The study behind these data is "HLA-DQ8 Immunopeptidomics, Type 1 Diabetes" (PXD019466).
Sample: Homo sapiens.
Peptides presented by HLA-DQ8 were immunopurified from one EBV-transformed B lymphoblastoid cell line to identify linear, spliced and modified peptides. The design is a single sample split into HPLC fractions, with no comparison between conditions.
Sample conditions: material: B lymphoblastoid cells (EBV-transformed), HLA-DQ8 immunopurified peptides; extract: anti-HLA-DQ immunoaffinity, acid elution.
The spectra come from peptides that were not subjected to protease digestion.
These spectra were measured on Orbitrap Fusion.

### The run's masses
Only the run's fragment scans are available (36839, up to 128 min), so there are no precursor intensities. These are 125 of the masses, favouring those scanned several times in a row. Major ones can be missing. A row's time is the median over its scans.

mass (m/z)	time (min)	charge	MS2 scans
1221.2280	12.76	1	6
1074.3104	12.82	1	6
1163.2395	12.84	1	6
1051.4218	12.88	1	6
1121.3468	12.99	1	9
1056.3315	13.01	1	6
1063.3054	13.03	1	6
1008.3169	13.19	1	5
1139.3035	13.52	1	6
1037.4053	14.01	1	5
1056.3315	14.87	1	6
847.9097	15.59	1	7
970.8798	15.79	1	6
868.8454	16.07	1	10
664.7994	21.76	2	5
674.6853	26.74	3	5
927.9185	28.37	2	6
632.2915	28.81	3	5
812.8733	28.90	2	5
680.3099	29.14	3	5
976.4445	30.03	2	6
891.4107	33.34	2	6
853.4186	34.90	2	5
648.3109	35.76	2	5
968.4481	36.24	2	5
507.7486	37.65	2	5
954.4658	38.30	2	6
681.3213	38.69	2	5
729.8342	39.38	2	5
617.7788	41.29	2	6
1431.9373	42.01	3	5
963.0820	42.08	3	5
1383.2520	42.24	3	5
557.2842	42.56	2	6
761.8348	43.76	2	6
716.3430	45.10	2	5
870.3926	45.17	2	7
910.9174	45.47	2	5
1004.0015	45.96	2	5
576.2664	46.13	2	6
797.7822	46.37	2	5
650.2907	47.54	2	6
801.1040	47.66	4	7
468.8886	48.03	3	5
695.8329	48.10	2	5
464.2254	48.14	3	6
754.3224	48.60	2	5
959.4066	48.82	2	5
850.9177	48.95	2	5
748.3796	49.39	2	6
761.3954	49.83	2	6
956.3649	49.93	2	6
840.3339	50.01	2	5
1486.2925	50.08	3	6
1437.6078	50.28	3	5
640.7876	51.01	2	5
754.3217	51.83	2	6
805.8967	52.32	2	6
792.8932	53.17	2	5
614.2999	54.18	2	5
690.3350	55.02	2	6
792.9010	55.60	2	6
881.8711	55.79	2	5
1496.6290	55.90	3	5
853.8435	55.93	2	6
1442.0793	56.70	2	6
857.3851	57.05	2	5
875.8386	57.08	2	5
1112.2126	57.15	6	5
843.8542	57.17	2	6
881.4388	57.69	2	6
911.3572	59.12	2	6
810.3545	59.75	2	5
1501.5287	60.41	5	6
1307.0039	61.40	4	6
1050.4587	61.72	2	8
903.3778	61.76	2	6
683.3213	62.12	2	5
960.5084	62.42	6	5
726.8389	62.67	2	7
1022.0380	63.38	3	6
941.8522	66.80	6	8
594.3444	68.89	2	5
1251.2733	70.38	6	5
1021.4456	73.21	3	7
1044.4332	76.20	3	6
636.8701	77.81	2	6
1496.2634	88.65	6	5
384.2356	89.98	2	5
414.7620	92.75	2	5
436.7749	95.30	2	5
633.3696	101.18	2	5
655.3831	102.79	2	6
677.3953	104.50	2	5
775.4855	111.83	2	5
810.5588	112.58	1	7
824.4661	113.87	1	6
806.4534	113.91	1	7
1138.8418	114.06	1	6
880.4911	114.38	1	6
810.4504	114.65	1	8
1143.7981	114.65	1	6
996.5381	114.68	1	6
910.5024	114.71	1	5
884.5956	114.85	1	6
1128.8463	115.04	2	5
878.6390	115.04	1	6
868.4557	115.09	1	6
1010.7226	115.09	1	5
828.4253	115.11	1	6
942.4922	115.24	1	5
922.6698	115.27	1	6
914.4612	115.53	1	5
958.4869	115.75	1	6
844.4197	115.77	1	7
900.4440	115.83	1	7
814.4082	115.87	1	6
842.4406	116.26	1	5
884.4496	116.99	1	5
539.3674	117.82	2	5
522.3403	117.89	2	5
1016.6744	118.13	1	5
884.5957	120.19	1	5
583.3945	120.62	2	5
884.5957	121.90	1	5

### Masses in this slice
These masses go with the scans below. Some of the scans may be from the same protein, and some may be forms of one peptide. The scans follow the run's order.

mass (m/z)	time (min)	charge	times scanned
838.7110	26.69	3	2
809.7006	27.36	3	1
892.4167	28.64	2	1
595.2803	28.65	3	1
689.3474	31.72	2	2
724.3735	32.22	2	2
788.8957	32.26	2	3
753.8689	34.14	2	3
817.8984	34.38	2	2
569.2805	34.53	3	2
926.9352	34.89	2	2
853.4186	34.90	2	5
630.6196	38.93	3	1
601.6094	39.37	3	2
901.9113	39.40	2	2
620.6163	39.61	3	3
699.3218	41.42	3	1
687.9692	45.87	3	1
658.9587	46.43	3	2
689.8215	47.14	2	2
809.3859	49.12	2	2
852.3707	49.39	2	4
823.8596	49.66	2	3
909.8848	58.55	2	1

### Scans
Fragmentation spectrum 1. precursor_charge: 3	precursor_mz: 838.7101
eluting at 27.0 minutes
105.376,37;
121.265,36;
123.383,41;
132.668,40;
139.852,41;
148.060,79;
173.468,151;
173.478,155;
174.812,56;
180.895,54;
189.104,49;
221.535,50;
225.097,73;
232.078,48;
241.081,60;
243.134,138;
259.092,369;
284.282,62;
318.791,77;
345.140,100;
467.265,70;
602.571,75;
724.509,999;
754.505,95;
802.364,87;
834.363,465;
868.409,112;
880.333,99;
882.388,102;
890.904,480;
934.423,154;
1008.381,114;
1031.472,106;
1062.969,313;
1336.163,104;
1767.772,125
Peak assignments: 148.060 y(1) | 225.097 b(2) | 880.333 b(8) | 834.363 b(15)^2 | 890.904 b(16)^2 | 934.423 b(17)^2 | 1062.969 b(19)^2 | 259.092 y(2)-H2O | 882.388 b(16)-NH3^2 | 243.134 int EL | 345.140 int SQE
Candidates, best first:
1) SHHGDQM[+15.9949]AQKSQSTQISQELEE - 90%

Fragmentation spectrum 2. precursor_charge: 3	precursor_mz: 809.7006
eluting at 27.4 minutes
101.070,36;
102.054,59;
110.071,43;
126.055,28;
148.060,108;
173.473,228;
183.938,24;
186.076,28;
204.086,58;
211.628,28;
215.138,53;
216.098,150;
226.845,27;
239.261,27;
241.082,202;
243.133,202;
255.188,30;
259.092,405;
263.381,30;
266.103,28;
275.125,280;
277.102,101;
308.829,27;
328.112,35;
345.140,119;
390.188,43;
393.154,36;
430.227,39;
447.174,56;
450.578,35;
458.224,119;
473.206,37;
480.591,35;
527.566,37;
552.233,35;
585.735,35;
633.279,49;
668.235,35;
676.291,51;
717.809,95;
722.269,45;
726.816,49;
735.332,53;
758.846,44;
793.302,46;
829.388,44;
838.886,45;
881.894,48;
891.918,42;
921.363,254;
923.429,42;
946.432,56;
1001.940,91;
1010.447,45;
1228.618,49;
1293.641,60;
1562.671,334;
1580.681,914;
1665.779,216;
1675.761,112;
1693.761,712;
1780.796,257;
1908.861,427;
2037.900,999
Peak assignments: 148.060 y(1) | 277.102 y(2) | 390.188 y(3) | 275.125 b(2) | 447.174 b(4) | 722.269 b(6) | 793.302 b(7) | 921.363 b(8) | 676.291 b(12)^2 | 726.816 b(13)^2 | 1580.681 b(14) | 1693.761 b(15) | 1780.796 b(16) | 1908.861 b(17) | 2037.900 b(18) | 259.092 y(2)-H2O | 829.388 y(7)-H2O | 717.809 b(13)-H2O^2 | 1562.671 b(14)-H2O | 1675.761 b(15)-H2O | 881.894 b(16)-H2O^2 | 1010.447 b(18)-H2O^2 | 1665.779 a(15) | 215.138 int EL-CO | 216.098 int SQ | 243.133 int EL | 345.140 int SQE | 430.227 int STQI | 458.224 int ISQE | 101.070 Q immonium | 102.054 E immonium | 110.071 H immonium
Candidates, best first:
1) HHGDQM[+15.9949]AQKSQSTQISQELEE - 99%

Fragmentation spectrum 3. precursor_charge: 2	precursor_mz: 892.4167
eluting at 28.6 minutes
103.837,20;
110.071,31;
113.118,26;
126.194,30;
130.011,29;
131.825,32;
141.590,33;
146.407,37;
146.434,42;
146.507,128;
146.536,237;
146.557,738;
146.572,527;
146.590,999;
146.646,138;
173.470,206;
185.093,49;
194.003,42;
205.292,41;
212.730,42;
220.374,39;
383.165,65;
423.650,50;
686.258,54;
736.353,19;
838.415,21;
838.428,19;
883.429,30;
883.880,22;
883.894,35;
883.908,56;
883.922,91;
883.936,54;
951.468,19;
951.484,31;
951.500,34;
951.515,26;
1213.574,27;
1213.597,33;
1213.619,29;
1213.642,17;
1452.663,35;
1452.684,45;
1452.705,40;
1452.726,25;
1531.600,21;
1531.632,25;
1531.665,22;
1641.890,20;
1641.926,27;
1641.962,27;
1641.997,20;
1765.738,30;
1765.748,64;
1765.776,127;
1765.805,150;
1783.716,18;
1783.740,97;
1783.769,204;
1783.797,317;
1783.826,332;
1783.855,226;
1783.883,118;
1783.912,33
Peak assignments: 838.415 y(8) | 951.500 y(9) | 1213.597 y(11) | 185.093 b(2) | 686.258 b(6) | 383.165 y(4)-H2O | 1452.684 b(13)-H2O | 883.908 parent-NH3^2 | 1783.826 parent | 110.071 H immonium
Candidates, best first:
1) SPEEQDFLTKHASHTG - 90%

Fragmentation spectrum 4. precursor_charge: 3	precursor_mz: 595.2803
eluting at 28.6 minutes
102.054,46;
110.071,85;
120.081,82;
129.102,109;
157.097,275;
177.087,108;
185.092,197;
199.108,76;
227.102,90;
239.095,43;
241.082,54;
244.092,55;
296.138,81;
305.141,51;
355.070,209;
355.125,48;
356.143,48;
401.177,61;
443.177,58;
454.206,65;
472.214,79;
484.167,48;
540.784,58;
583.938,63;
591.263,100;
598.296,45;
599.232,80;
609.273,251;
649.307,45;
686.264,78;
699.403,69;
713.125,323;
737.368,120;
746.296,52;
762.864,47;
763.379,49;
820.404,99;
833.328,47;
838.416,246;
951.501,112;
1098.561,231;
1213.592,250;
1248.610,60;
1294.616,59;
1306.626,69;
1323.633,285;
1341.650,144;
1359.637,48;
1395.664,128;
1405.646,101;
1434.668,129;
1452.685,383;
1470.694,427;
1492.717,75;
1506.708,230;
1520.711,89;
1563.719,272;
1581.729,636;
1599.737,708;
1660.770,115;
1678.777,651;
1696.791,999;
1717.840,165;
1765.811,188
Same neutral mass as scan 3, in a different charge state and at about the same time. Shared peaks include that scan's b(2), b(6), y(8), y(9) and y(11).
Peak assignments: 177.087 y(2) | 401.177 y(4) | 472.214 y(5) | 609.273 y(6) | 305.141 y(6)^2 | 737.368 y(7) | 838.416 y(8) | 951.501 y(9) | 1098.561 y(10) | 1213.592 y(11) | 1341.650 y(12) | 1599.737 y(14) | 1696.791 y(15) | 185.092 b(2) | 443.177 b(4) | 686.264 b(6) | 833.328 b(7) | 1470.694 b(13) | 296.138 y(3)-H2O | 454.206 y(5)-H2O | 591.263 y(6)-H2O | 820.404 y(8)-H2O | 540.784 y(10)-H2O^2 | 598.296 y(11)-H2O^2 | 1323.633 y(12)-H2O | 1581.729 y(14)-H2O | 1678.777 y(15)-H2O | 1294.616 b(11)-H2O | 1452.685 b(13)-H2O | 157.097 a(2) | 199.108 int PE-CO | 227.102 int PE | 244.092 int QD | 356.143 int PEE | 599.232 int PEEQD | 746.296 int PEEQDF | 102.054 E immonium | 110.071 H immonium | 120.081 F immonium
Candidates, best first:
1) SPEEQDFLTKHASHTG - 99%

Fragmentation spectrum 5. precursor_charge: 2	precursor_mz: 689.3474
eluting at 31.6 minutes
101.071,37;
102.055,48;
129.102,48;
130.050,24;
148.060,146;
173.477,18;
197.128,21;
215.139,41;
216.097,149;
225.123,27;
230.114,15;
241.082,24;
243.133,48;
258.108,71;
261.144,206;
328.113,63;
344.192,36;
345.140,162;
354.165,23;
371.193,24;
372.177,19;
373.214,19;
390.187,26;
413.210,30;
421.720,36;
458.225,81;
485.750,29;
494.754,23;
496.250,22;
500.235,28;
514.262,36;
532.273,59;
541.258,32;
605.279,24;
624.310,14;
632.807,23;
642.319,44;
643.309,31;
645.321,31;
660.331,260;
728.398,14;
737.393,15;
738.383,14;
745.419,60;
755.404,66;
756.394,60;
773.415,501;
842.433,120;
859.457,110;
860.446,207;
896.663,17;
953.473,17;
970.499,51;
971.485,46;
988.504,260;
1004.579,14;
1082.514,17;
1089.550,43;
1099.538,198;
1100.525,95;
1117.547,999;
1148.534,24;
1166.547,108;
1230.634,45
Peak assignments: 148.060 y(1) | 261.144 y(2) | 390.187 y(3) | 605.279 y(5) | 344.192 b(3) | 532.273 b(5) | 660.331 b(6) | 773.415 b(7) | 860.446 b(8) | 988.504 b(9) | 494.754 b(9)^2 | 1117.547 b(10) | 1230.634 b(11) | 130.050 y(1)-H2O | 243.133 y(2)-H2O | 372.177 y(3)-H2O | 500.235 y(4)-H2O | 413.210 b(4)-H2O | 514.262 b(5)-H2O | 642.319 b(6)-H2O | 643.309 b(6)-NH3 | 755.404 b(7)-H2O | 756.394 b(7)-NH3 | 842.433 b(8)-H2O | 421.720 b(8)-H2O^2 | 970.499 b(9)-H2O | 971.485 b(9)-NH3 | 485.750 b(9)-H2O^2 | 1099.538 b(10)-H2O | 1100.525 b(10)-NH3 | 745.419 a(7) | 1089.550 a(10) | 216.097 int SQ | 230.114 int TQ | 258.108 int QE | 345.140 int SQE | 371.193 int QEL | 458.225 int ISQE | 101.071 Q immonium | 102.055 E immonium
Candidates, best first:
1) KSQSTQISQELE - 99%

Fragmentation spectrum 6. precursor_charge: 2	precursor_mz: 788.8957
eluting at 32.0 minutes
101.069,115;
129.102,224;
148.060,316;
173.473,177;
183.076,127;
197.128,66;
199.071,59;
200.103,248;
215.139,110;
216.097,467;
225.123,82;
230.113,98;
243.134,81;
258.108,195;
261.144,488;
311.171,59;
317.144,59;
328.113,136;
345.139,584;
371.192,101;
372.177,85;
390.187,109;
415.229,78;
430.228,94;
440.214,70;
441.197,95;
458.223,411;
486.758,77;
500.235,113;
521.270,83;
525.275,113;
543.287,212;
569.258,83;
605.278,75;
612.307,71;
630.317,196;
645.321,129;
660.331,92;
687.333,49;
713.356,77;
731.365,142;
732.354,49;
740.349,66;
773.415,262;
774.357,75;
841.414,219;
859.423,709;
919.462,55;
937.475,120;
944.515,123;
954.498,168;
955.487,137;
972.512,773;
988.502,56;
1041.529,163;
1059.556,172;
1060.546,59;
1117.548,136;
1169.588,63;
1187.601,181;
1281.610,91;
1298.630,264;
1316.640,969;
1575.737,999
Compared with scan 5, this peptide measures about 199.10 Da heavier. Recurring here: scan 5's y(1), y(2), y(3) and y(5). Moved by the same mass: scan 5's b(3) to 543.287 (b(5) here), b(5) to 731.365 (b(7) here), b(6) to 859.423 (b(8) here), b(7) to 972.512 (b(9) here), b(9) to 1187.601 (b(11) here).
Peak assignments: 148.060 y(1) | 261.144 y(2) | 390.187 y(3) | 605.278 y(5) | 200.103 b(2) | 415.229 b(4) | 543.287 b(5) | 630.317 b(6) | 731.365 b(7) | 859.423 b(8) | 972.512 b(9) | 486.758 b(9)^2 | 1187.601 b(11) | 1316.640 b(12) | 243.134 y(2)-H2O | 372.177 y(3)-H2O | 500.235 y(4)-H2O | 183.076 b(2)-NH3 | 311.171 b(3)-NH3 | 525.275 b(5)-H2O | 612.307 b(6)-H2O | 713.356 b(7)-H2O | 841.414 b(8)-H2O | 954.498 b(9)-H2O | 955.487 b(9)-NH3 | 1041.529 b(10)-H2O | 521.270 b(10)-H2O^2 | 1169.588 b(11)-H2O | 1298.630 b(12)-H2O | 944.515 a(9) | 216.097 int SQ | 230.113 int TQ | 258.108 int QE | 317.144 int QST | 345.139 int SQE | 371.192 int QEL | 430.228 int STQI | 458.223 int ISQE
Candidates, best first:
1) AQKSQSTQISQELE - 99%

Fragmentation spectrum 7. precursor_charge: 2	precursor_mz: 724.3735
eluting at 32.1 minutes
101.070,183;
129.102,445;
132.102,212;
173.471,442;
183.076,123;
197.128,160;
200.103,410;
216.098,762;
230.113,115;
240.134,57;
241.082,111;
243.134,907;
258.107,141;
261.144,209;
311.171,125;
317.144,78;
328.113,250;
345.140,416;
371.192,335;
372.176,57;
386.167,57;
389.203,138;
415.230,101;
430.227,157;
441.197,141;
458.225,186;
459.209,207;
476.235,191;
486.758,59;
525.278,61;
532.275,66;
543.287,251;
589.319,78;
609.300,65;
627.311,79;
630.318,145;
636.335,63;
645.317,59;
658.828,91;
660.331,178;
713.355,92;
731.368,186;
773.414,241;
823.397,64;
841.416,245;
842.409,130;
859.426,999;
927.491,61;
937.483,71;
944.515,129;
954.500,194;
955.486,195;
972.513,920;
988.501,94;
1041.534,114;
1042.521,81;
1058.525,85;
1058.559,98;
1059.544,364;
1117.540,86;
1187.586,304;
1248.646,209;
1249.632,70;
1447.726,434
Compared with scan 6, the neutral mass is about 129.04 Da lighter. Shared peaks include scan 6's b(2), b(4), b(5), b(6), b(7), b(8), b(9) and b(9)^2. Shifted by that mass: that scan's y(2) to 132.102 (y(1) here), y(3) to 261.144 (y(2) here), y(5) to 476.235 (y(4) here).
Peak assignments: 132.102 y(1) | 261.144 y(2) | 389.203 y(3) | 476.235 y(4) | 589.319 y(5) | 1248.646 y(11) | 200.103 b(2) | 415.230 b(4) | 543.287 b(5) | 630.318 b(6) | 731.368 b(7) | 859.426 b(8) | 972.513 b(9) | 486.758 b(9)^2 | 1059.544 b(10) | 658.828 b(12)^2 | 243.134 y(2)-H2O | 371.192 y(3)-H2O | 372.176 y(3)-NH3 | 458.225 y(4)-H2O | 459.209 y(4)-NH3 | 183.076 b(2)-NH3 | 311.171 b(3)-NH3 | 525.278 b(5)-H2O | 713.355 b(7)-H2O | 841.416 b(8)-H2O | 954.500 b(9)-H2O | 955.486 b(9)-NH3 | 1041.534 b(10)-H2O | 1042.521 b(10)-NH3 | 944.515 a(9) | 216.098 int SQ | 230.113 int TQ | 258.107 int QE | 317.144 int QST | 345.140 int SQE | 430.227 int STQI | 101.070 Q immonium
Candidates, best first:
1) AQKSQSTQISQEL - 99%

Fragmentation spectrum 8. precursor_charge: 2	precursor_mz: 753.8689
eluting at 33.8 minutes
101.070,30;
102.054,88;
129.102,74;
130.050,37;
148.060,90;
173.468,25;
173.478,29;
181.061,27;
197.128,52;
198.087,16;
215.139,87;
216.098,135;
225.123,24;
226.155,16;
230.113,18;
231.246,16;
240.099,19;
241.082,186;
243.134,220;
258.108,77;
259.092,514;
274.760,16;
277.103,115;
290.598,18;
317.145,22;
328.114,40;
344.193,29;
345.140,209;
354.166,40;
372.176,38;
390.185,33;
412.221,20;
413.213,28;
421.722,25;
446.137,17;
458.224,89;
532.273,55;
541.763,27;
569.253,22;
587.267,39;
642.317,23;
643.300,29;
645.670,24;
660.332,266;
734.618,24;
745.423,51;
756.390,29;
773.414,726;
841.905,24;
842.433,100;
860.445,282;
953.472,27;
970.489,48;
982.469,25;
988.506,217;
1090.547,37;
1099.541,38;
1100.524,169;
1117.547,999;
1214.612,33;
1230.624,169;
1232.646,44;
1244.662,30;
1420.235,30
Relative to scan 5, this peptide measures about 129.04 Da heavier. Recurring here: scan 5's b(5), b(6), b(7), b(8), b(9), b(10), b(11) and y(1). Shifted by that mass: that scan's y(2) to 390.185 (y(3) here).
Peak assignments: 148.060 y(1) | 277.103 y(2) | 390.185 y(3) | 344.193 b(3) | 532.273 b(5) | 660.332 b(6) | 773.414 b(7) | 860.445 b(8) | 988.506 b(9) | 1117.547 b(10) | 1230.624 b(11) | 130.050 y(1)-H2O | 259.092 y(2)-H2O | 372.176 y(3)-H2O | 413.213 b(4)-H2O | 642.317 b(6)-H2O | 643.300 b(6)-NH3 | 756.390 b(7)-NH3 | 842.433 b(8)-H2O | 421.722 b(8)-H2O^2 | 970.489 b(9)-H2O | 1099.541 b(10)-H2O | 1100.524 b(10)-NH3 | 745.423 a(7) | 198.087 int SQ-H2O | 215.139 int EL-CO | 216.098 int SQ | 225.123 int EL-H2O | 230.113 int TQ | 240.099 int QE-H2O | 243.134 int EL | 258.108 int QE | 317.145 int QST | 345.140 int SQE | 458.224 int ISQE | 101.070 Q immonium | 102.054 E immonium
Candidates, best first:
1) KSQSTQISQELEE - 99%

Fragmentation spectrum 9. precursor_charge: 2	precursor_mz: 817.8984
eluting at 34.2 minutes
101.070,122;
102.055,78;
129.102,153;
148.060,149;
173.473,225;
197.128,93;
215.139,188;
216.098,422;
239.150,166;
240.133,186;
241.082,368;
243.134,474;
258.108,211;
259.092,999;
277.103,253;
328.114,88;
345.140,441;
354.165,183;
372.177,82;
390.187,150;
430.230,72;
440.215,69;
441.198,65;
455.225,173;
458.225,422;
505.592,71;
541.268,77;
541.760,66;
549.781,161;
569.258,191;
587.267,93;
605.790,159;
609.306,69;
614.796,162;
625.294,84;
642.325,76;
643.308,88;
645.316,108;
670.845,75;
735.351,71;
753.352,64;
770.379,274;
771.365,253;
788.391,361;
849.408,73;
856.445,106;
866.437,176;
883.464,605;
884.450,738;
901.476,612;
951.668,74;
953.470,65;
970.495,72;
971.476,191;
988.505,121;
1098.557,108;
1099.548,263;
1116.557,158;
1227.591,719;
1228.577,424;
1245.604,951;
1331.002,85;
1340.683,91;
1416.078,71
Against scan 8, the neutral mass is about 128.06 Da heavier. The peaks in common include scan 8's y(1), y(2) and y(3). Shifted by that mass: scan 8's b(6) to 788.391 (b(7) here), b(7) to 901.476 (b(8) here), b(8) to 988.505 (b(9) here), b(9) to 1116.557 (b(10) here), b(10) to 1245.604 (b(11) here).
Peak assignments: 148.060 y(1) | 277.103 y(2) | 390.187 y(3) | 788.391 b(7) | 901.476 b(8) | 988.505 b(9) | 1116.557 b(10) | 1245.604 b(11) | 259.092 y(2)-H2O | 372.177 y(3)-H2O | 239.150 b(2)-H2O | 240.133 b(2)-NH3 | 455.225 b(4)-NH3 | 541.268 b(5)-H2O | 642.325 b(6)-H2O | 643.308 b(6)-NH3 | 770.379 b(7)-H2O | 771.365 b(7)-NH3 | 883.464 b(8)-H2O | 884.450 b(8)-NH3 | 970.495 b(9)-H2O | 971.476 b(9)-NH3 | 1098.557 b(10)-H2O | 549.781 b(10)-H2O^2 | 1227.591 b(11)-H2O | 1228.577 b(11)-NH3 | 614.796 b(11)-NH3^2 | 1340.683 b(12)-H2O | 670.845 b(12)-H2O^2 | 101.070 a(1) | 215.139 int EL-CO | 216.098 int SQ | 243.134 int EL | 258.108 int QE | 345.140 int SQE | 430.230 int STQI | 458.225 int ISQE | 102.055 E immonium
Candidates, best first:
1) QKSQSTQISQELEE - 99%

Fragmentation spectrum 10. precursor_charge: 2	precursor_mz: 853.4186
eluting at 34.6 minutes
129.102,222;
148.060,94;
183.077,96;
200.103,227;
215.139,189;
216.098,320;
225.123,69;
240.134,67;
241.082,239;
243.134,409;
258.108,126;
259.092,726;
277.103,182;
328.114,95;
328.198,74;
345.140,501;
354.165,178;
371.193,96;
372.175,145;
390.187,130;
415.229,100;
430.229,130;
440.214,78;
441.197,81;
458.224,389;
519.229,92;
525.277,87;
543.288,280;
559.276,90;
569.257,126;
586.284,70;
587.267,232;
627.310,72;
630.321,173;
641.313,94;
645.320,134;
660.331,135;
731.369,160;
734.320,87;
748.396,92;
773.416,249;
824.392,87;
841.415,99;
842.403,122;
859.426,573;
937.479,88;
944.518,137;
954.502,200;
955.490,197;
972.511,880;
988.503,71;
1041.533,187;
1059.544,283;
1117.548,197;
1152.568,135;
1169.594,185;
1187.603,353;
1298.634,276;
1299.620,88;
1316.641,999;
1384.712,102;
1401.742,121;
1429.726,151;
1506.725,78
Against scan 9, this peptide measures about 71.04 Da heavier. Recurring here: that scan's y(1), y(2) and y(3). Shifted by that mass: scan 9's b(7) to 859.426 (b(8) here), b(8) to 972.511 (b(9) here), b(9) to 1059.544 (b(10) here), b(10) to 1187.603 (b(11) here), b(11) to 1316.641 (b(12) here).
Peak assignments: 148.060 y(1) | 277.103 y(2) | 390.187 y(3) | 519.229 y(4) | 734.320 y(6) | 1506.725 y(13) | 200.103 b(2) | 328.198 b(3) | 415.229 b(4) | 543.288 b(5) | 630.321 b(6) | 731.369 b(7) | 859.426 b(8) | 972.511 b(9) | 1059.544 b(10) | 1187.603 b(11) | 1316.641 b(12) | 1429.726 b(13) | 259.092 y(2)-H2O | 372.175 y(3)-H2O | 183.077 b(2)-NH3 | 525.277 b(5)-H2O | 841.415 b(8)-H2O | 842.403 b(8)-NH3 | 954.502 b(9)-H2O | 955.490 b(9)-NH3 | 1041.533 b(10)-H2O | 1169.594 b(11)-H2O | 1298.634 b(12)-H2O | 1299.620 b(12)-NH3 | 944.518 a(9) | 215.139 int EL-CO | 216.098 int SQ | 225.123 int EL-H2O | 243.134 int EL | 258.108 int QE | 345.140 int SQE | 371.193 int QEL | 430.229 int STQI | 458.224 int ISQE
Candidates, best first:
1) AQKSQSTQISQELEE - 99%

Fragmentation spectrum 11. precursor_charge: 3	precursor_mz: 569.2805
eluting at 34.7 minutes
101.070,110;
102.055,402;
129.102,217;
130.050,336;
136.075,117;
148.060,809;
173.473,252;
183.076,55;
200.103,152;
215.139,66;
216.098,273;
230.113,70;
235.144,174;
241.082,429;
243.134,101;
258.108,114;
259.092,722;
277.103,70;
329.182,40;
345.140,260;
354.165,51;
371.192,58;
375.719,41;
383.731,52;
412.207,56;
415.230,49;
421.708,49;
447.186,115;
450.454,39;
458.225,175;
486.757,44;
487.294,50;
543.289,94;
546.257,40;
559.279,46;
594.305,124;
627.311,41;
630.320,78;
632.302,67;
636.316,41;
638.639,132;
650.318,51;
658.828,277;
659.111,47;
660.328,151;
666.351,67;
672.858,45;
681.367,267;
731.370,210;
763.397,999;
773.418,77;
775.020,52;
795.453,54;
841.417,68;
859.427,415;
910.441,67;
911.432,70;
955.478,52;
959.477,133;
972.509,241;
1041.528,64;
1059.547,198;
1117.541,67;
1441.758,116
Same neutral mass as scan 10, at another charge and at about the same time. The peaks in common include scan 10's b(5), b(6), b(7), b(8), b(9), b(10), y(1) and y(2).
Peak assignments: 148.060 y(1) | 277.103 y(2) | 200.103 b(2) | 415.230 b(4) | 543.289 b(5) | 630.320 b(6) | 731.370 b(7) | 859.427 b(8) | 972.509 b(9) | 486.757 b(9)^2 | 1059.547 b(10) | 594.305 b(11)^2 | 658.828 b(12)^2 | 130.050 y(1)-H2O | 259.092 y(2)-H2O | 183.076 b(2)-NH3 | 841.417 b(8)-H2O | 421.708 b(8)-NH3^2 | 955.478 b(9)-NH3 | 1041.528 b(10)-H2O | 650.318 b(12)-NH3^2 | 215.139 int EL-CO | 216.098 int SQ | 230.113 int TQ | 243.134 int EL | 258.108 int QE | 329.182 int QIS | 345.140 int SQE | 371.192 int QEL | 458.225 int ISQE | 101.070 Q immonium | 102.055 E immonium
Candidates, best first:
1) AQKSQSTQISQELEE - 99%

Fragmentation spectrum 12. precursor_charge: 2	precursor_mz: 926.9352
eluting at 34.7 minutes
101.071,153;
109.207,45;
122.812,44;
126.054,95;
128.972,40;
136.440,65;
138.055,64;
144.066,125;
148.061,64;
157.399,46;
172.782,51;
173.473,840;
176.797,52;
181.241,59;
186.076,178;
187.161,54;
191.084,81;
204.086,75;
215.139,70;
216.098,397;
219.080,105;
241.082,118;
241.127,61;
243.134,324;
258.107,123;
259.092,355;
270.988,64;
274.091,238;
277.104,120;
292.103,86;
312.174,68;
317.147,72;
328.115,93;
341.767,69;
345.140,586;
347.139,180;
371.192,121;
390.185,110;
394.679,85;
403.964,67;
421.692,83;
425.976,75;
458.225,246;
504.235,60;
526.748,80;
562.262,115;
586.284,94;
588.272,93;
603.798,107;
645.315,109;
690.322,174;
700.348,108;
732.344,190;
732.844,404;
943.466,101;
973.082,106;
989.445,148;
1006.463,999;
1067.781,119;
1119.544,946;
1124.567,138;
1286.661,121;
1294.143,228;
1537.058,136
Against scan 2, this peptide measures about 574.22 Da lighter. Shared peaks include that scan's y(1), y(2) and y(3). Moved by the same mass: scan 2's b(7) to 219.080 (b(2) here), b(8) to 347.139 (b(3) here), b(14) to 1006.463 (b(9) here), b(15) to 1119.544 (b(10) here).
Peak assignments: 148.061 y(1) | 277.104 y(2) | 390.185 y(3) | 219.080 b(2) | 347.139 b(3) | 562.262 b(5) | 690.322 b(6) | 1006.463 b(9) | 1119.544 b(10) | 603.798 b(11)^2 | 732.344 b(13)^2 | 259.092 y(2)-H2O | 989.445 b(9)-NH3 | 191.084 a(2) | 317.147 int QST | 345.140 int SQE | 371.192 int QEL | 458.225 int ISQE | 101.071 Q immonium
Candidates, best first:
1) M[+15.9949]AQKSQSTQISQELEE - 99%

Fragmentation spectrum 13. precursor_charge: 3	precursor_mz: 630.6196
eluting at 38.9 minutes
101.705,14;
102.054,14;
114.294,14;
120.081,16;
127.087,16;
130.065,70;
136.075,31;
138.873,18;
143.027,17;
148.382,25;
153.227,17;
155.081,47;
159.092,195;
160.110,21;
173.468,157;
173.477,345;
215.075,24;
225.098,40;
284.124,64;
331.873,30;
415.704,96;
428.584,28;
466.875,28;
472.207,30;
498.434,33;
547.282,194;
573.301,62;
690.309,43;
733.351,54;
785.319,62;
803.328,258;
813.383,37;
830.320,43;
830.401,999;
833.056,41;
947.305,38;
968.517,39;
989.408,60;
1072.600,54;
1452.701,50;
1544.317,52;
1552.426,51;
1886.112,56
Peak assignments: 547.282 y(5) | 733.351 y(7) | 830.401 y(8) | 415.704 y(8)^2 | 225.098 b(2) | 803.328 b(7) | 989.408 b(8) | 813.383 y(8)-NH3 | 785.319 b(7)-H2O | 127.087 int PG-CO | 155.081 int PG | 284.124 int PGE | 102.054 E immonium | 136.075 Y immonium | 159.092 W immonium
Candidates, best first:
1) SHVDYSNWAPGEPTSRS - 90%

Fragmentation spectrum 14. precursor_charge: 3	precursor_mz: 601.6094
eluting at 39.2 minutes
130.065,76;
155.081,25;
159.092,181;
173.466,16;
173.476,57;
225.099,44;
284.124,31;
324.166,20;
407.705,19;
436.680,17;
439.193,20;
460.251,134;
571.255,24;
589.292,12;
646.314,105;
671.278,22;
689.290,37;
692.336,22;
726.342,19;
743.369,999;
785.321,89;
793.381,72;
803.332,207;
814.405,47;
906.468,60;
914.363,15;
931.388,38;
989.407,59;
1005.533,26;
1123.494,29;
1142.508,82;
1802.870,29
Against scan 13, the neutral mass is about 87.03 Da lighter. Shared peaks include scan 13's b(2), b(7) and b(8). Moved by the same mass: that scan's y(5) to 460.251 (y(4) here), y(7) to 646.314 (y(6) here), y(8) to 743.369 (y(7) here).
Peak assignments: 460.251 y(4) | 589.292 y(5) | 646.314 y(6) | 743.369 y(7) | 814.405 y(8) | 407.705 y(8)^2 | 225.099 b(2) | 324.166 b(3) | 439.193 b(4) | 689.290 b(6) | 803.332 b(7) | 989.407 b(8) | 726.342 y(7)-NH3 | 671.278 b(6)-H2O | 785.321 b(7)-H2O | 155.081 int PG | 284.124 int PGE | 159.092 W immonium
Candidates, best first:
1) SHVDYSNWAPGEPTSR - 99%

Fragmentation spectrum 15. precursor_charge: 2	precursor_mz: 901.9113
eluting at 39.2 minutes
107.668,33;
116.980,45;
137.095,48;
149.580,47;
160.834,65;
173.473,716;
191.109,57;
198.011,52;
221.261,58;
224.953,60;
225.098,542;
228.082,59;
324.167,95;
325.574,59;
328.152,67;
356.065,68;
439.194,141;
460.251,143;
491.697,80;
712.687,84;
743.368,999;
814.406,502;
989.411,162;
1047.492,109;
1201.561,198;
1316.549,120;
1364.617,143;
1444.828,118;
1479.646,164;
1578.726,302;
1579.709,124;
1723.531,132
The same neutral mass as scan 14, at another charge and at about the same time. The peaks in common include scan 14's b(2), b(3), b(4), b(8), y(4), y(7) and y(8).
Peak assignments: 460.251 y(4) | 743.368 y(7) | 814.406 y(8) | 1201.561 y(11) | 1364.617 y(12) | 1479.646 y(13) | 1578.726 y(14) | 225.098 b(2) | 324.167 b(3) | 439.194 b(4) | 989.411 b(8) | 328.152 int EPT
Candidates, best first:
1) SHVDYSNWAPGEPTSR - 90%

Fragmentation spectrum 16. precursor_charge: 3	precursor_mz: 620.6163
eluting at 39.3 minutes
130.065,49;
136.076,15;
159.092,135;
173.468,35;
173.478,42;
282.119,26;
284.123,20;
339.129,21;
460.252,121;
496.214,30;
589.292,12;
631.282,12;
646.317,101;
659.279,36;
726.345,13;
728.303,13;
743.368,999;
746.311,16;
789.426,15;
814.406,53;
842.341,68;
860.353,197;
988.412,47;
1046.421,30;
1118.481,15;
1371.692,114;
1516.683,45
Against scan 15, this peptide measures about 57.02 Da heavier. The peaks in common include scan 15's y(4), y(7) and y(8). Shifted by that mass: that scan's b(2) to 282.119 (b(3) here), b(4) to 496.214 (b(5) here).
Peak assignments: 460.252 y(4) | 589.292 y(5) | 646.317 y(6) | 743.368 y(7) | 814.406 y(8) | 282.119 b(3) | 496.214 b(5) | 659.279 b(6) | 746.311 b(7) | 860.353 b(8) | 726.345 y(7)-NH3 | 728.303 b(7)-H2O | 842.341 b(8)-H2O | 631.282 a(6) | 284.123 int PGE | 136.076 Y immonium | 159.092 W immonium
Candidates, best first:
1) GSHVDYSNWAPGEPTSR - 99%

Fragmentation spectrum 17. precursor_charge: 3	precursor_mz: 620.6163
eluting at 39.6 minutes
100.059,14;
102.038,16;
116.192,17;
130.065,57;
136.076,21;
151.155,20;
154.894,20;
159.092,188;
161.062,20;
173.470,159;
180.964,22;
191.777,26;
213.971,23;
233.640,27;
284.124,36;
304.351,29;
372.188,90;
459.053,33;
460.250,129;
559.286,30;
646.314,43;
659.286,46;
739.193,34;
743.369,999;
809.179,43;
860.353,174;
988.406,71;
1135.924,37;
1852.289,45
The same precursor as scan 16 and at about the same time. The peaks in common include scan 16's b(6), b(8), y(4), y(6) and y(7).
Peak assignments: 460.250 y(4) | 646.314 y(6) | 743.369 y(7) | 372.188 y(7)^2 | 659.286 b(6) | 860.353 b(8) | 284.124 int PGE | 136.076 Y immonium | 159.092 W immonium
Candidates, best first:
1) GSHVDYSNWAPGEPTSR - 90%

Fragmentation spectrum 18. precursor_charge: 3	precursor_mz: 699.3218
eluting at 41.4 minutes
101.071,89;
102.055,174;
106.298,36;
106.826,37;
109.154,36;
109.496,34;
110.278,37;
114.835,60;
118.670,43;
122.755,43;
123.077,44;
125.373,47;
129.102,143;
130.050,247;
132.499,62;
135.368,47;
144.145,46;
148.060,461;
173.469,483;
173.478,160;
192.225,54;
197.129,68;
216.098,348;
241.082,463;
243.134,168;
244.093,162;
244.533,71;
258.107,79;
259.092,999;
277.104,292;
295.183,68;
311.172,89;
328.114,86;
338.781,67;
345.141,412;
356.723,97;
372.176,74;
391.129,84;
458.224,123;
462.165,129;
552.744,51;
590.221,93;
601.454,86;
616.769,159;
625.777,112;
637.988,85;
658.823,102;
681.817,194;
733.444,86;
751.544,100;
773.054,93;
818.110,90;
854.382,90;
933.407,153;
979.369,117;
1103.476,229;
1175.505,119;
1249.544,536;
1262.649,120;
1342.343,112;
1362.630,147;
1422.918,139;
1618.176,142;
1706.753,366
Compared with scan 12, this peptide measures about 243.09 Da heavier. Shared peaks include scan 12's y(1) and y(2). Shifted by that mass: that scan's b(2) to 462.165 (b(4) here), b(3) to 590.221 (b(5) here), b(6) to 933.407 (b(8) here), b(9) to 1249.544 (b(11) here), b(10) to 1362.630 (b(12) here).
Peak assignments: 148.060 y(1) | 277.104 y(2) | 244.093 b(2) | 391.129 b(3) | 462.165 b(4) | 590.221 b(5) | 933.407 b(8) | 1249.544 b(11) | 1362.630 b(12) | 681.817 b(12)^2 | 1706.753 b(15) | 130.050 y(1)-H2O | 259.092 y(2)-H2O | 372.176 y(3)-H2O | 1103.476 b(10)-H2O | 616.769 b(11)-NH3^2 | 216.098 a(2) | 243.134 int EL | 258.107 int QE | 345.141 int SQE | 458.224 int ISQE | 101.071 Q immonium | 102.055 E immonium
Candidates, best first:
1) DQM[+15.9949]AQKSQSTQISQELEE - 99%

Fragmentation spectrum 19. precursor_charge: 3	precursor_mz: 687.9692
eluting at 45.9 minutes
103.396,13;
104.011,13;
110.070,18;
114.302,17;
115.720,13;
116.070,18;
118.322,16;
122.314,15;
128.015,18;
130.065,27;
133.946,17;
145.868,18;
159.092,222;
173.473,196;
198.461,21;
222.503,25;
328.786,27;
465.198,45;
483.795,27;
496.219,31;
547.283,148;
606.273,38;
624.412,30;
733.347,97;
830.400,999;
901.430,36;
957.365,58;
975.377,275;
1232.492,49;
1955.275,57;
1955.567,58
Relative to scan 13, this peptide measures about 172.05 Da heavier. Recurring here: that scan's y(5), y(7) and y(8). Moved by the same mass: that scan's b(7) to 975.377 (b(9) here).
Peak assignments: 547.283 y(5) | 733.347 y(7) | 830.400 y(8) | 901.430 y(9) | 496.219 b(5) | 975.377 b(9) | 1232.492 b(11) | 957.365 b(9)-H2O | 465.198 int VDYS | 110.070 H immonium | 159.092 W immonium
Candidates, best first:
1) DGSHVDYSNWAPGEPTSRS - 90%

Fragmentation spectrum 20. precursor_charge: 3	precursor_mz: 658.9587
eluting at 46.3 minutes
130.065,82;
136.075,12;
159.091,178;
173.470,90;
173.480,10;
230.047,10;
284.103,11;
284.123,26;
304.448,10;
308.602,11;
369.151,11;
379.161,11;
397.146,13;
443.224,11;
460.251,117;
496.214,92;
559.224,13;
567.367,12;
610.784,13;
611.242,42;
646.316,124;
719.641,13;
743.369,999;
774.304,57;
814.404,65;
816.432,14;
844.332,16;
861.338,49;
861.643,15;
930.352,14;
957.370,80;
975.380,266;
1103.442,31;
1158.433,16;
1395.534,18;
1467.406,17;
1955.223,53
Relative to scan 19, the neutral mass is about 87.03 Da lighter. Recurring here: that scan's b(5) and b(9). Moved by the same mass: that scan's y(5) to 460.251 (y(4) here), y(7) to 646.316 (y(6) here), y(8) to 743.369 (y(7) here), y(9) to 814.404 (y(8) here).
Peak assignments: 460.251 y(4) | 646.316 y(6) | 743.369 y(7) | 814.404 y(8) | 397.146 b(4) | 496.214 b(5) | 611.242 b(6) | 774.304 b(7) | 861.338 b(8) | 975.380 b(9) | 443.224 y(4)-NH3 | 957.370 b(9)-H2O | 369.151 a(4) | 284.123 int PGE | 136.075 Y immonium | 159.091 W immonium
Candidates, best first:
1) DGSHVDYSNWAPGEPTSR - 99%

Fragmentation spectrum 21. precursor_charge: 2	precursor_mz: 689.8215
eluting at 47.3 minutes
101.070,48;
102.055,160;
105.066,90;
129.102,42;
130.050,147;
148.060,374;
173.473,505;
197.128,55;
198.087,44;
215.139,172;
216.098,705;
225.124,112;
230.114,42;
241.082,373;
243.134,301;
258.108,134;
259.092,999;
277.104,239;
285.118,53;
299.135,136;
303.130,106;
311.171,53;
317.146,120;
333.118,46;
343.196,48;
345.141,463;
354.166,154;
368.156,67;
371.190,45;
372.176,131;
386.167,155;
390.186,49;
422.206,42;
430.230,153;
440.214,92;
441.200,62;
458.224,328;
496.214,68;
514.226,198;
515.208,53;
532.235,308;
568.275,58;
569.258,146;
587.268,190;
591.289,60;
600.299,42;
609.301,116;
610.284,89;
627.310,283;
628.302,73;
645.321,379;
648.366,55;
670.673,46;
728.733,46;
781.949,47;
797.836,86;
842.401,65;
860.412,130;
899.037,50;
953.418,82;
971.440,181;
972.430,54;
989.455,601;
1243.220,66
Compared with scan 8, this peptide measures about 128.09 Da lighter. The peaks in common include scan 8's y(1), y(2) and y(3). Shifted by that mass: that scan's b(3) to 216.098 (b(2) here), b(6) to 532.235 (b(5) here), b(7) to 645.321 (b(6) here), b(9) to 860.412 (b(8) here), b(10) to 989.455 (b(9) here).
Peak assignments: 148.060 y(1) | 277.104 y(2) | 390.186 y(3) | 216.098 b(2) | 303.130 b(3) | 532.235 b(5) | 645.321 b(6) | 860.412 b(8) | 989.455 b(9) | 130.050 y(1)-H2O | 259.092 y(2)-H2O | 372.176 y(3)-H2O | 198.087 b(2)-H2O | 285.118 b(3)-H2O | 386.167 b(4)-H2O | 514.226 b(5)-H2O | 515.208 b(5)-NH3 | 627.310 b(6)-H2O | 842.401 b(8)-H2O | 971.440 b(9)-H2O | 972.430 b(9)-NH3 | 215.139 int EL-CO | 225.124 int EL-H2O | 230.114 int TQ | 243.134 int EL | 258.108 int QE | 299.135 int QST-H2O | 317.146 int QST | 343.196 int TQI | 345.141 int SQE | 371.190 int QEL | 430.230 int STQI | 458.224 int ISQE | 101.070 Q immonium | 102.055 E immonium
Candidates, best first:
1) SQSTQISQELEE - 99%

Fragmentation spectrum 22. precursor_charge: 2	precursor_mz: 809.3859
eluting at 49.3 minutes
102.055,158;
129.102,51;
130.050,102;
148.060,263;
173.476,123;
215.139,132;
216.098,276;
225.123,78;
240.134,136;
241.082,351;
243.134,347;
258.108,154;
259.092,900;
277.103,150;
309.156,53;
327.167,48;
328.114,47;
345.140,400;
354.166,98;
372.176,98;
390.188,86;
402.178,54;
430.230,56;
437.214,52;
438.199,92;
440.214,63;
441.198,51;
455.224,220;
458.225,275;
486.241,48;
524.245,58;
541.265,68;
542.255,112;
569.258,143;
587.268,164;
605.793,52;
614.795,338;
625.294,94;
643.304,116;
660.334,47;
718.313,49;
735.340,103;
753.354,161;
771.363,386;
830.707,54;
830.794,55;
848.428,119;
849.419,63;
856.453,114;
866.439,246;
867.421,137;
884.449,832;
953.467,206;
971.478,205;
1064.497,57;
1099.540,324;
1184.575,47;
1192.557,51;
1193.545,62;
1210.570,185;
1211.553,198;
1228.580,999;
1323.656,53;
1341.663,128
Against scan 9, the neutral mass is about 17.03 Da lighter. Recurring here: scan 9's y(1), y(2) and y(3). Shifted by that mass: that scan's b(7) to 771.363, b(8) to 884.449, b(9) to 971.478, b(10) to 1099.540, b(11) to 1228.580.
Peak assignments: 148.060 y(1) | 277.103 y(2) | 390.188 y(3) | 240.134 b(2) | 327.167 b(3) | 455.224 b(4) | 542.255 b(5) | 643.304 b(6) | 771.363 b(7) | 884.449 b(8) | 971.478 b(9) | 486.241 b(9)^2 | 1099.540 b(10) | 1228.580 b(11) | 614.795 b(11)^2 | 1341.663 b(12) | 130.050 y(1)-H2O | 259.092 y(2)-H2O | 372.176 y(3)-H2O | 309.156 b(3)-H2O | 437.214 b(4)-H2O | 438.199 b(4)-NH3 | 524.245 b(5)-H2O | 625.294 b(6)-H2O | 753.354 b(7)-H2O | 866.439 b(8)-H2O | 867.421 b(8)-NH3 | 953.467 b(9)-H2O | 541.265 b(10)-H2O^2 | 1210.570 b(11)-H2O | 1211.553 b(11)-NH3 | 605.793 b(11)-H2O^2 | 1323.656 b(12)-H2O | 856.453 a(8) | 215.139 int EL-CO | 216.098 int SQ | 225.123 int EL-H2O | 243.134 int EL | 258.108 int QE | 345.140 int SQE | 430.230 int STQI | 458.225 int ISQE | 102.055 E immonium
Candidates, best first:
1) [-17.0265]-QKSQSTQISQELEE - 99%

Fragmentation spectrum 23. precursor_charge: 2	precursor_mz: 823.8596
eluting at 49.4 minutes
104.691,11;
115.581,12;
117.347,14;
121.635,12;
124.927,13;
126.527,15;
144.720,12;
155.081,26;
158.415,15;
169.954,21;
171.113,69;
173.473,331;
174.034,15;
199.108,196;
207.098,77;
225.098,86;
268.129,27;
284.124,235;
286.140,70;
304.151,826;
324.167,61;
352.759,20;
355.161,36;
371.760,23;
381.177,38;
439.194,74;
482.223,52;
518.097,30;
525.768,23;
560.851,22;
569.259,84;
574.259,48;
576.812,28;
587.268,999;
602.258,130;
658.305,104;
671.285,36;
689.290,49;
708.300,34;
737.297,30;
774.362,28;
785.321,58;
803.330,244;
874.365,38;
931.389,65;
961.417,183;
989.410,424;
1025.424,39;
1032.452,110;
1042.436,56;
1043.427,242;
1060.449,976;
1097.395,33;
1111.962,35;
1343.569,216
Against scan 14, this peptide measures about 156.10 Da lighter. Shared peaks include that scan's b(2), b(3), b(4), b(6), b(7) and b(8). Moved by the same mass: that scan's y(4) to 304.151 (y(3) here), y(7) to 587.268 (y(6) here), y(8) to 658.305 (y(7) here).
Peak assignments: 207.098 y(2) | 304.151 y(3) | 587.268 y(6) | 658.305 y(7) | 225.098 b(2) | 324.167 b(3) | 439.194 b(4) | 602.258 b(5) | 689.290 b(6) | 803.330 b(7) | 989.410 b(8) | 1060.449 b(9) | 1343.569 b(12) | 286.140 y(3)-H2O | 569.259 y(6)-H2O | 671.285 b(6)-H2O | 785.321 b(7)-H2O | 1042.436 b(9)-H2O | 1043.427 b(9)-NH3 | 574.259 a(5) | 961.417 a(8) | 1032.452 a(9) | 155.081 int PG | 171.113 int PT-CO | 199.108 int PT | 284.124 int PGE | 355.161 int APGE | 381.177 int PGEP | 482.223 int PGEPT
Candidates, best first:
1) SHVDYSNWAPGEPTS - 99%

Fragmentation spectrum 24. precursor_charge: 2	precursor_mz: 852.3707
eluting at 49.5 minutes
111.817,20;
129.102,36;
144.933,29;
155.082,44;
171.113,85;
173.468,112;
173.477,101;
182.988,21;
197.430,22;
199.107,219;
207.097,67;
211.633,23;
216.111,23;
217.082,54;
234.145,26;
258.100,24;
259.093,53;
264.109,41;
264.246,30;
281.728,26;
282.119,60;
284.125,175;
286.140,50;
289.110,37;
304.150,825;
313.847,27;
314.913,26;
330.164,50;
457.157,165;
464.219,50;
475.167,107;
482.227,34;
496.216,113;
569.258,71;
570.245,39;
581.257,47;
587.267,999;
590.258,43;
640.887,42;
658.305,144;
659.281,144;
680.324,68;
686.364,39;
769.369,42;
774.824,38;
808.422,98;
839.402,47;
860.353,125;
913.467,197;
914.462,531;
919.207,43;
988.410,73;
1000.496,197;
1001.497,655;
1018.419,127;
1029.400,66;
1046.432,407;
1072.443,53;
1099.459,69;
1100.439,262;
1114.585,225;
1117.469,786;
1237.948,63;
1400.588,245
Against scan 23, the neutral mass is about 57.02 Da heavier. The peaks in common include scan 23's y(2), y(3), y(6) and y(7). Shifted by that mass: that scan's b(2) to 282.119 (b(3) here), b(4) to 496.216 (b(5) here), b(5) to 659.281 (b(6) here), b(7) to 860.353 (b(8) here), b(8) to 1046.432 (b(9) here).
Peak assignments: 207.097 y(2) | 304.150 y(3) | 587.267 y(6) | 658.305 y(7) | 282.119 b(3) | 496.216 b(5) | 659.281 b(6) | 860.353 b(8) | 1046.432 b(9) | 1117.469 b(10) | 1400.588 b(13) | 286.140 y(3)-H2O | 569.258 y(6)-H2O | 264.109 b(3)-H2O | 1029.400 b(9)-NH3 | 1099.459 b(10)-H2O | 1100.439 b(10)-NH3 | 155.082 int PG | 171.113 int PT-CO | 199.107 int PT | 284.125 int PGE | 482.227 int PGEPT
Candidates, best first:
1) GSHVDYSNWAPGEPTS - 99%

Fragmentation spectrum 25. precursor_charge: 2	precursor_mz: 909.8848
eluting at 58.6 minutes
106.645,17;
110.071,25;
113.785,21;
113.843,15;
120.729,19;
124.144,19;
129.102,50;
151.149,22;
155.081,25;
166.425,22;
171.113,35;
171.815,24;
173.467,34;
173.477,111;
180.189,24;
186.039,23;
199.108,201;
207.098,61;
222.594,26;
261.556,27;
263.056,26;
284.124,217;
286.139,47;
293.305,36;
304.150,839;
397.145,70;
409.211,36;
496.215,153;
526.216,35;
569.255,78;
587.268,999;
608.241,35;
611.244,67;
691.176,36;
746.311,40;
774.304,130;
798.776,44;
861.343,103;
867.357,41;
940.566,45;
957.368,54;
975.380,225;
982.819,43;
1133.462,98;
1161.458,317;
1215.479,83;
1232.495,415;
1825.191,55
Relative to scan 24, this peptide measures about 115.03 Da heavier. Recurring here: that scan's y(2), y(3) and y(6). Moved by the same mass: scan 24's b(3) to 397.145 (b(4) here), b(5) to 611.244 (b(6) here), b(6) to 774.304 (b(7) here), b(8) to 975.380 (b(9) here), b(9) to 1161.458 (b(10) here).
Peak assignments: 207.098 y(2) | 304.150 y(3) | 587.268 y(6) | 397.145 b(4) | 496.215 b(5) | 611.244 b(6) | 774.304 b(7) | 861.343 b(8) | 975.380 b(9) | 1161.458 b(10) | 1232.495 b(11) | 286.139 y(3)-H2O | 569.255 y(6)-H2O | 957.368 b(9)-H2O | 1215.479 b(11)-NH3 | 608.241 b(11)-NH3^2 | 746.311 a(7) | 1133.462 a(10) | 155.081 int PG | 171.113 int PT-CO | 199.108 int PT | 284.124 int PGE | 110.071 H immonium
Candidates, best first:
1) DGSHVDYSNWAPGEPTS - 99%

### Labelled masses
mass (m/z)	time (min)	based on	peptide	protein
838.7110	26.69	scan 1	SHHGDQM[+15.9949]AQKSQSTQISQELEE	FCER2
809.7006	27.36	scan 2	HHGDQM[+15.9949]AQKSQSTQISQELEE	FCER2
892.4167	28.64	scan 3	SPEEQDFLTKHASHTG	FCER2
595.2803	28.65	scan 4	SPEEQDFLTKHASHTG	FCER2
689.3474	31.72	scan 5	KSQSTQISQELE	FCER2
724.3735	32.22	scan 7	AQKSQSTQISQEL	FCER2
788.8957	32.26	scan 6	AQKSQSTQISQELE	FCER2
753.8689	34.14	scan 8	KSQSTQISQELEE	FCER2
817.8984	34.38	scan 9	QKSQSTQISQELEE	FCER2
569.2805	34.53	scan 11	AQKSQSTQISQELEE	FCER2
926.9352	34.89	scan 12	M[+15.9949]AQKSQSTQISQELEE	FCER2
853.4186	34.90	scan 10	AQKSQSTQISQELEE	FCER2
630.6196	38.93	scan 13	SHVDYSNWAPGEPTSRS	FCER2
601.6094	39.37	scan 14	SHVDYSNWAPGEPTSR	FCER2
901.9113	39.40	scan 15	SHVDYSNWAPGEPTSR	FCER2
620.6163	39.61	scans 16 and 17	GSHVDYSNWAPGEPTSR	FCER2
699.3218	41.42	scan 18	DQM[+15.9949]AQKSQSTQISQELEE	FCER2
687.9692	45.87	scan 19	DGSHVDYSNWAPGEPTSRS	FCER2
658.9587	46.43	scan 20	DGSHVDYSNWAPGEPTSR	FCER2
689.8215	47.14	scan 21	SQSTQISQELEE	FCER2
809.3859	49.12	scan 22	[-17.0265]-QKSQSTQISQELEE	FCER2
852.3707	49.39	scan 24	GSHVDYSNWAPGEPTS	FCER2
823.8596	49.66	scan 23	SHVDYSNWAPGEPTS	FCER2
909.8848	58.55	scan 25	DGSHVDYSNWAPGEPTS	FCER2

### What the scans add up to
- Scans 1, 2, 3, 4, 5, 6, 7, 8, 9, 10, 11, 12, 13, 14, 15, 16, 17, 18, 19, 20, 21, 22, 23, 24 and 25: 20 peptides of Low affinity immunoglobulin epsilon Fc receptor (FCER2, P06734). These scans cover residues 73-94, 203-218 and 236-254 of its 321 residues.